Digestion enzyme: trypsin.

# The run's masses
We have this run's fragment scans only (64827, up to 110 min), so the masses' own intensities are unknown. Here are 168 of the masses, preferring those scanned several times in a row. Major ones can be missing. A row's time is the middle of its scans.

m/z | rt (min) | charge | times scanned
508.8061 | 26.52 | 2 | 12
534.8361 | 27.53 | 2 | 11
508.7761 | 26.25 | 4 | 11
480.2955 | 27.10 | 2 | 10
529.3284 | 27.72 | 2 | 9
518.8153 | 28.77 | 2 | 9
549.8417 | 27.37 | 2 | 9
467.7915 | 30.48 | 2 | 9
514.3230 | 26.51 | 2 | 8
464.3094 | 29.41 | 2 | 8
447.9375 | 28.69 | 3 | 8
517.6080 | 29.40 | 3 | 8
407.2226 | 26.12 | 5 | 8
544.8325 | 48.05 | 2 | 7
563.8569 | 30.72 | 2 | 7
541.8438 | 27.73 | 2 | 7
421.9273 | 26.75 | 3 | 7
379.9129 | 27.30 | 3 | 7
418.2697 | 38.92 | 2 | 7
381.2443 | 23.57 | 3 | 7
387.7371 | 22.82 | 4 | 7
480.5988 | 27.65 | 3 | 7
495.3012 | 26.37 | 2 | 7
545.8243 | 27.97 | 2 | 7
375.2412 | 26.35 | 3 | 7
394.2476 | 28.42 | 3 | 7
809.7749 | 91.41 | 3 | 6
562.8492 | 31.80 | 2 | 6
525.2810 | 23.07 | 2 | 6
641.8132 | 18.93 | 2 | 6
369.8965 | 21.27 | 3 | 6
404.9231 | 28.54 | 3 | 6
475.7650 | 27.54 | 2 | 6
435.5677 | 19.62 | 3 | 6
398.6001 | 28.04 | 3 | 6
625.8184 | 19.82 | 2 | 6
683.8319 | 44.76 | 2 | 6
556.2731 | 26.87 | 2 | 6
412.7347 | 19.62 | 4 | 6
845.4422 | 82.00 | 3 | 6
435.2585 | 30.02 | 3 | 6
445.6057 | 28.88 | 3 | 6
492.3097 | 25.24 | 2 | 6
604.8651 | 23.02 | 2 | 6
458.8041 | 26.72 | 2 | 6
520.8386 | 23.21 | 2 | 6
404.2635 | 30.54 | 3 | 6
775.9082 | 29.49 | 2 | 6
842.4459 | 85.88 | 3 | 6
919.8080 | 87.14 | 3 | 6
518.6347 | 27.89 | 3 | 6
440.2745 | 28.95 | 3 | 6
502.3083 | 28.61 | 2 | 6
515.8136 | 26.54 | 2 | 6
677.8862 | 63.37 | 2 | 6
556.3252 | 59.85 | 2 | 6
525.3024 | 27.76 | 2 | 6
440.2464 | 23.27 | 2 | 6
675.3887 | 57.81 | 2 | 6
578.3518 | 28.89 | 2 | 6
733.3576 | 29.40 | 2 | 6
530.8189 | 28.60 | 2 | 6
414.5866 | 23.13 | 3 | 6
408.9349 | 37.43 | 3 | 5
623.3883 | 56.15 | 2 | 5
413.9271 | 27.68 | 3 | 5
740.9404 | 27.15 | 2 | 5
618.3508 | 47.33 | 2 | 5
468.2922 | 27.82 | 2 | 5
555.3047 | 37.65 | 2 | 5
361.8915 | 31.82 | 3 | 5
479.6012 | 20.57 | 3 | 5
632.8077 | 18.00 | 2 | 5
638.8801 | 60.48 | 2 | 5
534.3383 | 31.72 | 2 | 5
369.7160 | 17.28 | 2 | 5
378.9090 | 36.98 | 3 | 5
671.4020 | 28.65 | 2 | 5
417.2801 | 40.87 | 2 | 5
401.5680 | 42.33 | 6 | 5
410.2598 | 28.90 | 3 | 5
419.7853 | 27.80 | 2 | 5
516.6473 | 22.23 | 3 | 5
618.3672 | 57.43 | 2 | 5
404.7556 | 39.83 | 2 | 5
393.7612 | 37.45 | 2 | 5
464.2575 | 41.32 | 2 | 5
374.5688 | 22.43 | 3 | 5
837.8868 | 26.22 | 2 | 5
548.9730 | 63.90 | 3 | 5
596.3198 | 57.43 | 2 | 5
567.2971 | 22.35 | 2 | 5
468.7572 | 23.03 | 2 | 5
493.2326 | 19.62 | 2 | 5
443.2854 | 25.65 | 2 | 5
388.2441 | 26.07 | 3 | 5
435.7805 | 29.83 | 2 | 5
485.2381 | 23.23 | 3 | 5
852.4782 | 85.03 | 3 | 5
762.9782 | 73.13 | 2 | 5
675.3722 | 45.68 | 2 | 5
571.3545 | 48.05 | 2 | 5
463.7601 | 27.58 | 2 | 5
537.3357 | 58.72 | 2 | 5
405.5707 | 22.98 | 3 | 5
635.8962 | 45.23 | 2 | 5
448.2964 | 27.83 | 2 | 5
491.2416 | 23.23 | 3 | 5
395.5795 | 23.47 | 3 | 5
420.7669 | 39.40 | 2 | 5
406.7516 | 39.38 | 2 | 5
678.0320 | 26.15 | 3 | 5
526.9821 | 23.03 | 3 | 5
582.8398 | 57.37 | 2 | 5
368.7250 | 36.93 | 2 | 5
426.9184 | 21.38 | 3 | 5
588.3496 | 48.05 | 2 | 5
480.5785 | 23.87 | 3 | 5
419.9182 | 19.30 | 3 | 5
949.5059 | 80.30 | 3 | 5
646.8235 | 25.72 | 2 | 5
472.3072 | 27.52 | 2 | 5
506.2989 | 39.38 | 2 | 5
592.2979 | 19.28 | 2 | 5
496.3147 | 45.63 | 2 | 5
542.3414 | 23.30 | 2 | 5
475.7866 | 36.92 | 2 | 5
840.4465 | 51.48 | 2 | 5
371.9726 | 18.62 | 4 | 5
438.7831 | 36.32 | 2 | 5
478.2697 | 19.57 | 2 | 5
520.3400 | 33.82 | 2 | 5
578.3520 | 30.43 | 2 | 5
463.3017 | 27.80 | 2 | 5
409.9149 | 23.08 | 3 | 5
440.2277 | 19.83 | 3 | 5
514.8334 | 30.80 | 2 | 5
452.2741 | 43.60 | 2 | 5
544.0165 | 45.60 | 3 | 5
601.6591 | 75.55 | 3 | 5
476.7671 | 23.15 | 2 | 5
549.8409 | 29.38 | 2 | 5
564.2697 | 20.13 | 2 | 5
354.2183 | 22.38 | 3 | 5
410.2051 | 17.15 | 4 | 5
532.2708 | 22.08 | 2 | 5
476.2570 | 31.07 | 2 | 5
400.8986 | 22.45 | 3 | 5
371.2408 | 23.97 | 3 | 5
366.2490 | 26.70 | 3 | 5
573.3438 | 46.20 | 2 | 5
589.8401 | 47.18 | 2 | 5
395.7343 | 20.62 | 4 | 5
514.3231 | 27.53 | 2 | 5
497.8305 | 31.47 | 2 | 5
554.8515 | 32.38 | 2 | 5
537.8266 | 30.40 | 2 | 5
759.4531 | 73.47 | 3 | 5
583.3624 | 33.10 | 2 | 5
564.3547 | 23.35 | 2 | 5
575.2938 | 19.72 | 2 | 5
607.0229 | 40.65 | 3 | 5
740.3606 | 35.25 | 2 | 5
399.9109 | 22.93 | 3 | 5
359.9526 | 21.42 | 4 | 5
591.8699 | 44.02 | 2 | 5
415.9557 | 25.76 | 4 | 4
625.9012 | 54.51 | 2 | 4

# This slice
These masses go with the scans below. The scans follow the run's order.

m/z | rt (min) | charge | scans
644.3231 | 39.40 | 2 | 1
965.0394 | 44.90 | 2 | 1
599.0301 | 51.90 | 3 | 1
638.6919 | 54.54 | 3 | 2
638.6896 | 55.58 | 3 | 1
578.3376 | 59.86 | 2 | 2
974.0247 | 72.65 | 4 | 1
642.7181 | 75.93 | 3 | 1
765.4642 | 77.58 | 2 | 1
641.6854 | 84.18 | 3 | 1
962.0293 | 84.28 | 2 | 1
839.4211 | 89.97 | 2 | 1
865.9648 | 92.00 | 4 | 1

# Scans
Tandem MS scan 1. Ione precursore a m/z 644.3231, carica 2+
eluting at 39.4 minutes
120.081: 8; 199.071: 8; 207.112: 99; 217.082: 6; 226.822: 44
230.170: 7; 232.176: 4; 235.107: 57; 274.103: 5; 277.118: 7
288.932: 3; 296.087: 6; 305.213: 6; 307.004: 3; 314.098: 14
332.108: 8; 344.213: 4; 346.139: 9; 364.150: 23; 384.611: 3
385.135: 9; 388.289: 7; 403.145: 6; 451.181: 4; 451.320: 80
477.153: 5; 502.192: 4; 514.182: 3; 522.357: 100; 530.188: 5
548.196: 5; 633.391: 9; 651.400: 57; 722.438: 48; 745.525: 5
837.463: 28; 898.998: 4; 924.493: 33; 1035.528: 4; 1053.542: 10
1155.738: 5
Matched peaks:
* 451.320 = y1
* 522.357 = y2
* 651.400 = y3
* 722.438 = y4
* 837.463 = y5
* 924.493 = y6
* 1053.542 = y7
* 235.107 = b2
* 364.150 = b3
* 451.181 = b4
* 633.391 = y3-18
* 1035.528 = y7-18
* 346.139 = b3-18
* 548.196 = b5-18
* 207.112 = a2
* 199.071 = int. ES-18
* 217.082 = int. ES
* 274.103 = int. SDA
* 277.118 = int. FE
* 314.098 = int. ESD-18
* 332.108 = int. ESD
* 403.145 = int. ESDA
* 120.081 = Imm-F
* 305.213 = cleaved tag
Rank 1: SFESDAEAK[+304.2071]
Confidence in the match: 0.99

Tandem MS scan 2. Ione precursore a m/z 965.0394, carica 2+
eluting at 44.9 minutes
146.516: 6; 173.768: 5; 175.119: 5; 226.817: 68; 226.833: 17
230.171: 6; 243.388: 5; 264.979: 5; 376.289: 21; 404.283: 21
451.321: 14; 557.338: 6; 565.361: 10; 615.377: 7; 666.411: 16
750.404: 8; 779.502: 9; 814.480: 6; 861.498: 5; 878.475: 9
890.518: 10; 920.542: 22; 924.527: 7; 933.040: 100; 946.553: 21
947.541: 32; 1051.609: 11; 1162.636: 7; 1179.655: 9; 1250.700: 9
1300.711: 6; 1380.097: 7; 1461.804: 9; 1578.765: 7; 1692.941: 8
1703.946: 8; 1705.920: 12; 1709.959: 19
Matched peaks:
* 451.321 = y1
* 565.361 = y2
* 666.411 = y3
* 779.502 = y4
* 1051.609 = y7
* 1179.655 = y8
* 1250.700 = y9
* 404.283 = b1
* 750.404 = b4
* 878.475 = b5
* 890.518 = y5-17
* 1162.636 = y8-17
* 1461.804 = y11-64
* 615.377 = b3-64
* 814.480 = b5-64
* 1300.711 = b10-64
* 376.289 = a1
* 933.040 = p-64^2
Rank 1: [+304.2071]-VM[+15.9949]QAQGSQLTNK[+304.2071]
Confidence in the match: 0.99

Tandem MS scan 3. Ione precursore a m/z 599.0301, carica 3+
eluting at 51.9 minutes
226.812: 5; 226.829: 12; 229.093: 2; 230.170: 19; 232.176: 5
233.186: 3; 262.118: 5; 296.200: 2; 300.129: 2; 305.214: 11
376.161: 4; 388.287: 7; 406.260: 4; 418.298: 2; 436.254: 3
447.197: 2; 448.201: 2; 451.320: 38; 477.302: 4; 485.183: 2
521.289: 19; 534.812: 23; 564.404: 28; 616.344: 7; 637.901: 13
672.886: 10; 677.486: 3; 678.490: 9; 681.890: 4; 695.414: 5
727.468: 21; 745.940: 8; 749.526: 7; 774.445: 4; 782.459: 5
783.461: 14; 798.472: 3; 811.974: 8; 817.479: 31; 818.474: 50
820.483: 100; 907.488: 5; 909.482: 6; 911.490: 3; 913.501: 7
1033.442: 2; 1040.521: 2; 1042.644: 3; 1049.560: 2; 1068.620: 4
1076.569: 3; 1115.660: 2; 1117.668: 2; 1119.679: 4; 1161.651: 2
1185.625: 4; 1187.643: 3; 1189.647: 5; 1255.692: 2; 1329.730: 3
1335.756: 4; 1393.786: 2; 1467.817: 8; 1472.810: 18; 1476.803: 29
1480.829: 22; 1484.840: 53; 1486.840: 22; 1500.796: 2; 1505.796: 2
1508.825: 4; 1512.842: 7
Matched peaks:
* 451.320 = y1
* 564.404 = y2
* 727.468 = y3
* 637.901 = y5^2
* 695.414 = y6^2
* 406.260 = b1
* 521.289 = b2
* 477.302 = b3^2
* 1068.620 = b4
* 534.812 = b4^2
* 616.344 = b5^2
* 672.886 = b6^2
* 305.214 = cleaved tag
Rank 1: [+304.2071]-TDK[+304.2071]DYLK[+304.2071]
Confidence in the match: 0.99

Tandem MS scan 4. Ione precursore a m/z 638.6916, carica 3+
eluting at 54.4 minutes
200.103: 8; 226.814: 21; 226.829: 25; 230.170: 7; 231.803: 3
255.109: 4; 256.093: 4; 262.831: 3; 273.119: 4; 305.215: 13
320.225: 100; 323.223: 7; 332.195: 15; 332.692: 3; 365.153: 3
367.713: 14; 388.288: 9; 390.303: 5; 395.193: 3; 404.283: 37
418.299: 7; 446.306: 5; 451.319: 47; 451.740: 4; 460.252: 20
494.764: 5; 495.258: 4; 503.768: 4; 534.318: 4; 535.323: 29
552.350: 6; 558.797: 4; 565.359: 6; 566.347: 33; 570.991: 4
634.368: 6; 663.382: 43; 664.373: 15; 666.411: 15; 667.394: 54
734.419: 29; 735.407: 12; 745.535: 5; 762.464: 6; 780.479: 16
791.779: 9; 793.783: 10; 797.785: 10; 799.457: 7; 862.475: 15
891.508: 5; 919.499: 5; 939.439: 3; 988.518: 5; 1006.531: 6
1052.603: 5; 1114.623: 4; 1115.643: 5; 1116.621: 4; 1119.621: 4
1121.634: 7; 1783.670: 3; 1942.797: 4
Matched peaks:
* 451.319 = y1
* 566.347 = y2
* 667.394 = y3
* 780.479 = y4
* 404.283 = b1
* 535.323 = b2
* 663.382 = b3
* 734.419 = b4
* 862.475 = b5
* 919.499 = b6
* 1006.531 = b7
* 762.464 = y4-18
* 891.508 = y5-17
* 988.518 = b7-18
* 200.103 = int. QA
* 255.109 = int. QGS-18
* 273.119 = int. QGS
* 305.215 = cleaved tag
Rank 1: [+304.2071]-VMQAQGSQLTN[+0.9840]K[+304.2071]
Confidence in the match: 0.99

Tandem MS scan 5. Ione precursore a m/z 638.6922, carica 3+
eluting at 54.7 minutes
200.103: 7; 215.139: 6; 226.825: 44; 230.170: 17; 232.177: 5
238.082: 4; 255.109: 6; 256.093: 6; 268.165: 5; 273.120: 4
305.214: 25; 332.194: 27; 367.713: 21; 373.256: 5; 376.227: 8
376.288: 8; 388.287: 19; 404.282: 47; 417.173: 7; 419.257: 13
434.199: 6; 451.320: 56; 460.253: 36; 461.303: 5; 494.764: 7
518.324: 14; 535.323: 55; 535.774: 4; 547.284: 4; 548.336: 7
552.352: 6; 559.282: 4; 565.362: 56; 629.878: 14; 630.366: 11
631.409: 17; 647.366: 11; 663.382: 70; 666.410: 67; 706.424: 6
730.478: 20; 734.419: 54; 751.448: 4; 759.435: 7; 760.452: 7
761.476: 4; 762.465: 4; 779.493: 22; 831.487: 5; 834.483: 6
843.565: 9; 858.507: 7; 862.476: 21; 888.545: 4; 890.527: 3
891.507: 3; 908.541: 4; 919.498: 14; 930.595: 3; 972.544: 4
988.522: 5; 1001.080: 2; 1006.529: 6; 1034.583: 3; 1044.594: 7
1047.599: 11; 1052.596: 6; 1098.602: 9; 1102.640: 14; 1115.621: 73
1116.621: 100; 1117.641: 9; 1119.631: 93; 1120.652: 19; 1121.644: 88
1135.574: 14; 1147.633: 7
Same precursor as scan 4 and at about the same time. A modification may sit on another residue here, which would move the fragments between the two sites. Shared peaks include that scan's b1, b2, b3, b4, b5, b6, b7 and y1.
Matched peaks:
* 451.320 = y1
* 565.362 = y2
* 666.410 = y3
* 779.493 = y4
* 908.541 = y5
* 1052.596 = y7
* 404.282 = b1
* 535.323 = b2
* 663.382 = b3
* 734.419 = b4
* 862.476 = b5
* 919.498 = b6
* 1006.529 = b7
* 1135.574 = b8
* 548.336 = y2-17
* 762.465 = y4-17
* 890.527 = y5-18
* 891.507 = y5-17
* 1034.583 = y7-18
* 988.522 = b7-18
* 376.288 = a1
* 706.424 = a4
* 834.483 = a5
* 255.109 = int. QGS-18
* 273.120 = int. QGS
* 305.214 = cleaved tag
Rank 1: [+304.2071]-VMQAQGSQ[+0.9840]LTNK[+304.2071]
Confidence in the match: 0.99

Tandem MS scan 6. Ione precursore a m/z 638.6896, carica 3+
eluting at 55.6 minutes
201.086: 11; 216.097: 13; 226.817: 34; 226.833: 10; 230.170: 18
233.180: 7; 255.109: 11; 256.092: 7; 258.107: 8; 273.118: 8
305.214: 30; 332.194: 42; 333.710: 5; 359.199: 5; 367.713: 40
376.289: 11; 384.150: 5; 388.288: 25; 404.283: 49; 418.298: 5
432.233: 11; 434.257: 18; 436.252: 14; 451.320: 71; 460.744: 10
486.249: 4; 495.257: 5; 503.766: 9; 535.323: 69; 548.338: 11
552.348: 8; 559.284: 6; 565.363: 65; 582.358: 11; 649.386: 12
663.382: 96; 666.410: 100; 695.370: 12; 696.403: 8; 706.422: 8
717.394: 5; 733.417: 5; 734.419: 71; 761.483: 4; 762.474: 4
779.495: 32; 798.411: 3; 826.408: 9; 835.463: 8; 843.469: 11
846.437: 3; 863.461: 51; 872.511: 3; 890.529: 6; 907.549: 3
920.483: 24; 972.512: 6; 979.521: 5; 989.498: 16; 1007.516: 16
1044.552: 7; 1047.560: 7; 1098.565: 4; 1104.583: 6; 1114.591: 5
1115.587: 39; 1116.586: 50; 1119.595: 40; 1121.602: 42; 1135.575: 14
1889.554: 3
The same precursor as scan 4. A modification may sit on another residue here, which would move the fragments between the two sites. The peaks in common include scan 4's b1, b2, b3, b4 and y1.
Matched peaks:
* 451.320 = y1
* 565.363 = y2
* 666.410 = y3
* 333.710 = y3^2
* 779.495 = y4
* 907.549 = y5
* 404.283 = b1
* 535.323 = b2
* 663.382 = b3
* 734.419 = b4
* 863.461 = b5
* 920.483 = b6
* 1007.516 = b7
* 1135.575 = b8
* 548.338 = y2-17
* 649.386 = y3-17
* 761.483 = y4-18
* 762.474 = y4-17
* 890.529 = y5-17
* 717.394 = b4-17
* 846.437 = b5-17
* 989.498 = b7-18
* 376.289 = a1
* 706.422 = a4
* 835.463 = a5
* 979.521 = a7
* 201.086 = int. AQ[+0.9840]
* 216.097 = int. SQ
* 255.109 = int. GSQ-18
* 258.107 = int. AQ[+0.9840]G
* 273.118 = int. GSQ
* 305.214 = cleaved tag
Rank 1: [+304.2071]-VMQAQ[+0.9840]GSQLTNK[+304.2071]
Confidence in the match: 0.99

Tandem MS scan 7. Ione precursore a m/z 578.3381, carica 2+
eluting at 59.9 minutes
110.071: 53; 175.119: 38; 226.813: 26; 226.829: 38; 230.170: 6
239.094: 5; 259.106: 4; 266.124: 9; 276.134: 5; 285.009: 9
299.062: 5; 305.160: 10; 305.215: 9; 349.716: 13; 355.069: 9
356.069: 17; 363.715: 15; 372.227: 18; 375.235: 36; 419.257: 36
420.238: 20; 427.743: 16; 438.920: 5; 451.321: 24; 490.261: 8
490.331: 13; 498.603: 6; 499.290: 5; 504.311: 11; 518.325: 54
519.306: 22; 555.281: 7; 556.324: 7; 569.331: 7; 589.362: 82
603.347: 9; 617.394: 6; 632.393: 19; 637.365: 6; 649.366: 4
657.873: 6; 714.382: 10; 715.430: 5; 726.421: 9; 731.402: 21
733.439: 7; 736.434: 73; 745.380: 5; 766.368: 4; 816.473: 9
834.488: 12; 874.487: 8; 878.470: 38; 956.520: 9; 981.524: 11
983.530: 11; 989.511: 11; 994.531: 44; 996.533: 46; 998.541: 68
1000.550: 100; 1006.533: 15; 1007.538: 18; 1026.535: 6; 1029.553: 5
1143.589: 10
Matched peaks:
* 175.119 = y1
* 637.365 = y5
* 736.434 = y6
* 420.238 = b1
* 519.306 = b2
* 632.393 = b3
* 733.439 = b4
* 834.488 = b5
* 305.160 = y2-17
* 715.430 = b4-18
* 816.473 = b5-18
* 569.331 = p-18^2
* 305.215 = cleaved tag
Rank 1: [+304.2071]-DVITTFR
Confidence in the match: 0.99

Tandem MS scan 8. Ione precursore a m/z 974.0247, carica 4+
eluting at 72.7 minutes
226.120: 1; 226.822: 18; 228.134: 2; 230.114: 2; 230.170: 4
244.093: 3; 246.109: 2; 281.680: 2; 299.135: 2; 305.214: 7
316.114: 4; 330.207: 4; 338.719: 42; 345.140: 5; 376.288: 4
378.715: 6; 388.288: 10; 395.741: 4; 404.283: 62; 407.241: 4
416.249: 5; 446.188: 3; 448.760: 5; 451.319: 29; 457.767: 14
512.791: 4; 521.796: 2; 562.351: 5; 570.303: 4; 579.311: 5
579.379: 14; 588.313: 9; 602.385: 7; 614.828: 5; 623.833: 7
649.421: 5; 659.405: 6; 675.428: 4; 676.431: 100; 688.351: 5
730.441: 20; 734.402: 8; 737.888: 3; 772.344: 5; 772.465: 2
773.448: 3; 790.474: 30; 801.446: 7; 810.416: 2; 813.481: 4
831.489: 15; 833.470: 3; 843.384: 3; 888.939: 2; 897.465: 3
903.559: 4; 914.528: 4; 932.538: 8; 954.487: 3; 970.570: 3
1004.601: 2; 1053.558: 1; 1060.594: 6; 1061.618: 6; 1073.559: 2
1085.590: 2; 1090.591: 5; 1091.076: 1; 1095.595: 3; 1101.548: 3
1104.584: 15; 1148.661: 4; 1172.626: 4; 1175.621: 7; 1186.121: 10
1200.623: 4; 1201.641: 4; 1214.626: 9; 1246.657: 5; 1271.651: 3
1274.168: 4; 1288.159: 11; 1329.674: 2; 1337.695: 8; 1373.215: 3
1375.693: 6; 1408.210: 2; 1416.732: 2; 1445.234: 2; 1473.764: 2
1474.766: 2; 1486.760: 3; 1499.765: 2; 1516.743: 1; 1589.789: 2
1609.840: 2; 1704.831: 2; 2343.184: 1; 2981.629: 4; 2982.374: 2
Matched peaks:
* 451.319 = y1
* 579.379 = y2
* 676.431 = y3
* 338.719 = y3^2
* 790.474 = y4
* 395.741 = y4^2
* 903.559 = y5
* 1004.601 = y6
* 1061.618 = y7
* 1148.661 = y8
* 404.283 = b1
* 602.385 = b3
* 659.405 = b4
* 730.441 = b5
* 831.489 = b6
* 932.538 = b7
* 1060.594 = b8
* 1175.621 = b9
* 1246.657 = b10
* 1375.693 = b11
* 1474.766 = b12
* 1589.789 = b13
* 1704.831 = b14
* 1104.584 = b16^2
* 1186.121 = b17^2
* 1214.626 = b18^2
* 1288.159 = b19^2
* 1337.695 = b20^2
* 1373.215 = b21^2
* 1416.732 = b22^2
* 1445.234 = b23^2
* 562.351 = y2-17
* 281.680 = y2-17^2
* 330.207 = y3-17^2
* 772.465 = y4-18
* 773.448 = y4-17
* 1201.641 = y17-17^2
* 813.481 = b6-18
* 914.528 = b7-18
* 1408.210 = b22-17^2
* 1486.760 = b24-18^2
* 376.288 = a1
* 226.120 = int. PQ
* 228.134 = int. LN
* 230.114 = int. TQ
* 244.093 = int. QD
* 246.109 = int. SGT
* 316.114 = int. DAE
* 345.140 = int. TQD
* 446.188 = int. TTQD
* 734.402 = int. DDAK[+304.2071]
* 305.214 = cleaved tag
Rank 1: [+304.2071]-VPTGATTQDAEVDDAK[+304.2071]YGFVASGTLNPQK[+304.2071]
Confidence in the match: 0.99

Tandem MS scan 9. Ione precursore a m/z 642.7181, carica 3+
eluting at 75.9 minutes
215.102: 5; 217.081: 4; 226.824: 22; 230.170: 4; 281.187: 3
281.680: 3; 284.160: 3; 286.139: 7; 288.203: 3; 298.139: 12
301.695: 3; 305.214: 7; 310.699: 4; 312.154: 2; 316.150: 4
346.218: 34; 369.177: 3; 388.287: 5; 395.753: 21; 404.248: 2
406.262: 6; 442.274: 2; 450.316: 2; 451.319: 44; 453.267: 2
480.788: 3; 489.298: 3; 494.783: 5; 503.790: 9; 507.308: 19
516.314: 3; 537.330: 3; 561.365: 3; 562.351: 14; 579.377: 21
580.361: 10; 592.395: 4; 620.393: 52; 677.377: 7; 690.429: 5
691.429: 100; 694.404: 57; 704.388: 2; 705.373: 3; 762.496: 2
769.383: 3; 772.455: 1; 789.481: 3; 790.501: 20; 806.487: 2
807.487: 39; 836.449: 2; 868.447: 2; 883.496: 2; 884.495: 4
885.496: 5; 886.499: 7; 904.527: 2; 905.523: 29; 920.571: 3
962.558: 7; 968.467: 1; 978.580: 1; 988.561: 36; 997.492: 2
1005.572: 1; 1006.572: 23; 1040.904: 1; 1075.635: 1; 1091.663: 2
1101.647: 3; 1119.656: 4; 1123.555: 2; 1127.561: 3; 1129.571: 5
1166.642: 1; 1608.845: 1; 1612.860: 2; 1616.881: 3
Matched peaks:
* 451.319 = y1
* 579.377 = y2
* 694.404 = y3
* 807.487 = y4
* 404.248 = y4^2
* 920.571 = y5
* 406.262 = b1
* 507.308 = b2
* 620.393 = b3
* 691.429 = b4
* 790.501 = b5
* 905.523 = b6
* 1006.572 = b7
* 1119.656 = b8
* 561.365 = y2-18
* 562.351 = y2-17
* 281.680 = y2-17^2
* 677.377 = y3-17
* 789.481 = y4-18
* 489.298 = b2-18
* 988.561 = b7-18
* 1101.647 = b8-18
* 592.395 = a3
* 978.580 = a7
* 1091.663 = a8
* 215.102 = int. VD
* 217.081 = int. DT
* 286.139 = int. AVD
* 298.139 = int. VDT-18
* 316.150 = int. VDT
* 305.214 = cleaved tag
Rank 1: [+304.2071]-TTIAVDTIIN[+0.9840]QK[+304.2071]
Confidence in the match: 0.95

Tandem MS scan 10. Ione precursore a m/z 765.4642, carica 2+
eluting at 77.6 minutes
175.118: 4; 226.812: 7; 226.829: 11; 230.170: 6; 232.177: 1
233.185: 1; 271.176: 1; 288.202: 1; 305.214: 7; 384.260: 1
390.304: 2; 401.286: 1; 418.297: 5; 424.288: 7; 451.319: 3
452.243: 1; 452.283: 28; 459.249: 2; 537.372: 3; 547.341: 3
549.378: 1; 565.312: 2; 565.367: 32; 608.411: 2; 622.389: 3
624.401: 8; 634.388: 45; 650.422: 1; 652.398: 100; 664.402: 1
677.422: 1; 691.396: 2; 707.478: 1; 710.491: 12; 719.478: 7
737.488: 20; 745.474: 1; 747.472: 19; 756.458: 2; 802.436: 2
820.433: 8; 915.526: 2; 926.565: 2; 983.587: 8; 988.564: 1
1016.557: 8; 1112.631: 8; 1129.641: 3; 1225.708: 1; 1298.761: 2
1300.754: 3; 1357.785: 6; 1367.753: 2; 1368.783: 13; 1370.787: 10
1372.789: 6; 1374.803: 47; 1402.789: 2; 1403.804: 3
Matched peaks:
* 175.118 = y1
* 288.202 = y2
* 401.286 = y3
* 710.491 = y6
* 926.565 = y8
* 983.587 = y9
* 1112.631 = y10
* 418.297 = b1
* 547.341 = b2
* 691.396 = b4
* 820.433 = b5
* 1016.557 = b7
* 1129.641 = b8
* 271.176 = y2-17
* 384.260 = y3-17
* 390.304 = a1
* 988.564 = a7
* 756.458 = p-18^2
* 305.214 = cleaved tag
Rank 1: [+304.2071]-LEGSEPVILLR
Confidence in the match: 0.90

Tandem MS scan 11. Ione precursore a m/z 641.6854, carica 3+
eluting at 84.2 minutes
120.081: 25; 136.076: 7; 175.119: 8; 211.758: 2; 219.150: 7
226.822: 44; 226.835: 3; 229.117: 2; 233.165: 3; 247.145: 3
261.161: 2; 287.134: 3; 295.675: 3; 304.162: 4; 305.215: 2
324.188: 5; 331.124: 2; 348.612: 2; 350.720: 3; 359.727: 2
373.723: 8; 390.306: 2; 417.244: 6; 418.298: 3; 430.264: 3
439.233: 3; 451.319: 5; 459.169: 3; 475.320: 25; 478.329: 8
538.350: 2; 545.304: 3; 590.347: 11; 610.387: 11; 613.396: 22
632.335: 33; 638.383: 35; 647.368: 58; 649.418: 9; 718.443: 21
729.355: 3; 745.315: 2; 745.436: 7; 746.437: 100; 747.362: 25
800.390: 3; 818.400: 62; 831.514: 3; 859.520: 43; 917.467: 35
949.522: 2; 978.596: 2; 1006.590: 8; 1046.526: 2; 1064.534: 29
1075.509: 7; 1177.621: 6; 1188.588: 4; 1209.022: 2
Matched peaks:
* 175.119 = y1
* 304.162 = y2
* 417.244 = y3
* 545.304 = y4
* 632.335 = y5
* 747.362 = y6
* 818.400 = y7
* 917.467 = y8
* 1064.534 = y9
* 1177.621 = y10
* 475.320 = b2
* 590.347 = b3
* 647.368 = b4
* 746.437 = b5
* 859.520 = b6
* 1006.590 = b7
* 287.134 = y2-17
* 729.355 = y6-18
* 800.390 = y7-18
* 1046.526 = y9-18
* 718.443 = a5
* 978.596 = a7
* 219.150 = int. FV-28
* 229.117 = int. LD
* 233.165 = int. IF-28
* 247.145 = int. FV
* 261.161 = int. IF
* 331.124 = int. DSQ
* 120.081 = Imm-F
* 305.215 = cleaved tag
Rank 1: [+304.2071]-GLDGVIFVADSQIER
Confidence in the match: 0.99

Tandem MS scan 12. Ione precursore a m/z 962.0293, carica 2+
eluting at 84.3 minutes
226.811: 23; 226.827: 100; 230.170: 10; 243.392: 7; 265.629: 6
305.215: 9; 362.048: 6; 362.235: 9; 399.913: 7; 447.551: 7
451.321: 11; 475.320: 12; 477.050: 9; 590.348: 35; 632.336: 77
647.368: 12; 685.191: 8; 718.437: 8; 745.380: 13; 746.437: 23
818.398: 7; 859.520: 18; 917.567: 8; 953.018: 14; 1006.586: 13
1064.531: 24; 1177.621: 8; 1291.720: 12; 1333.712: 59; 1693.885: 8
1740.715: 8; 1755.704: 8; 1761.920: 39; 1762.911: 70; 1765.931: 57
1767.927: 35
The same neutral mass as scan 11, in a different charge state and at about the same time. The peaks in common include that scan's b4, b5, b6, b7, y5, y7, y9 and y10.
Matched peaks:
* 632.336 = y5
* 818.398 = y7
* 1064.531 = y9
* 1177.621 = y10
* 1333.712 = y12
* 362.235 = b1
* 475.320 = b2
* 590.348 = b3
* 647.368 = b4
* 746.437 = b5
* 859.520 = b6
* 1006.586 = b7
* 1291.720 = b10
* 718.437 = a5
* 953.018 = p-18^2
* 305.215 = cleaved tag
Rank 1: [+304.2071]-GLDGVIFVADSQIER
Confidence in the match: 0.99

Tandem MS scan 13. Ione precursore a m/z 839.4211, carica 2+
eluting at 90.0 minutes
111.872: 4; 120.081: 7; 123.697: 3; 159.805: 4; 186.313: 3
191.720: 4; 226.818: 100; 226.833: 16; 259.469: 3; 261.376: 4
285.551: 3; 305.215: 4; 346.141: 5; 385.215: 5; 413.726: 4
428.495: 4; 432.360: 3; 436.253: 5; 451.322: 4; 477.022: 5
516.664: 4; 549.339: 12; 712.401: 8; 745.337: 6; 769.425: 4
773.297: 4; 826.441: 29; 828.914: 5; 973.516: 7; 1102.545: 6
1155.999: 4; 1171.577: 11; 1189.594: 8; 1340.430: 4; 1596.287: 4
Matched peaks:
* 436.253 = b1
* 549.339 = b2
* 712.401 = b3
* 769.425 = b4
* 826.441 = b5
* 973.516 = b6
* 1102.545 = b7
* 1189.594 = b8
* 1171.577 = b8-18
* 120.081 = Imm-F
* 305.215 = cleaved tag
Rank 1: [+304.2071]-MIYGGFESIIDE
Confidence in the match: 0.99

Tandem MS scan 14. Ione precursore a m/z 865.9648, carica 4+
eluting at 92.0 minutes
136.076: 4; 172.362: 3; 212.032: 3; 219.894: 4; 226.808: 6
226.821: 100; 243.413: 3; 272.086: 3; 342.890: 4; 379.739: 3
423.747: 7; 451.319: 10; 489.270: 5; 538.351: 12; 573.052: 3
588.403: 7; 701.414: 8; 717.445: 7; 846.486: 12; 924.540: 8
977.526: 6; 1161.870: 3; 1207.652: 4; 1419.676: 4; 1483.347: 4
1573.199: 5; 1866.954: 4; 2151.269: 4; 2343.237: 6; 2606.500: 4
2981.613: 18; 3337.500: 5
Matched peaks:
* 451.319 = y1
* 538.351 = y2
* 701.414 = y3
* 489.270 = y5^2
* 924.540 = y10^2
* 588.403 = b3
* 717.445 = b4
* 846.486 = b5
* 977.526 = b6
* 136.076 = Imm-Y
Rank 1: [+304.2071]-GLIEEMASAYEDPK[+304.2071]EVIEFYSK[+304.2071]
Confidence in the match: 0.90

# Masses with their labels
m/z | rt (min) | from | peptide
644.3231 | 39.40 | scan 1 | SFESDAEAK[+304.2071]
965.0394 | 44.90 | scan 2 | [+304.2071]-VM[+15.9949]QAQGSQLTNK[+304.2071]
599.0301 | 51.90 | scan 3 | [+304.2071]-TDK[+304.2071]DYLK[+304.2071]
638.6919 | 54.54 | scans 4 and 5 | [+304.2071]-VMQAQGSQ[+0.9840]LTNK[+304.2071]
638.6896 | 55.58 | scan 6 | [+304.2071]-VMQAQ[+0.9840]GSQLTNK[+304.2071]
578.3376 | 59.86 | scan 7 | [+304.2071]-DVITTFR
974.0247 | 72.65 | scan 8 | [+304.2071]-VPTGATTQDAEVDDAK[+304.2071]YGFVASGTLNPQK[+304.2071]
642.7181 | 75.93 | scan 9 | [+304.2071]-TTIAVDTIIN[+0.9840]QK[+304.2071]
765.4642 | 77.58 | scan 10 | [+304.2071]-LEGSEPVILLR
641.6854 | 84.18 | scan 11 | [+304.2071]-GLDGVIFVADSQIER
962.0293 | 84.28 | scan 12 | [+304.2071]-GLDGVIFVADSQIER
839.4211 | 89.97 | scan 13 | [+304.2071]-MIYGGFESIIDE
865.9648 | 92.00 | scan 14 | [+304.2071]-GLIEEMASAYEDPK[+304.2071]EVIEFYSK[+304.2071]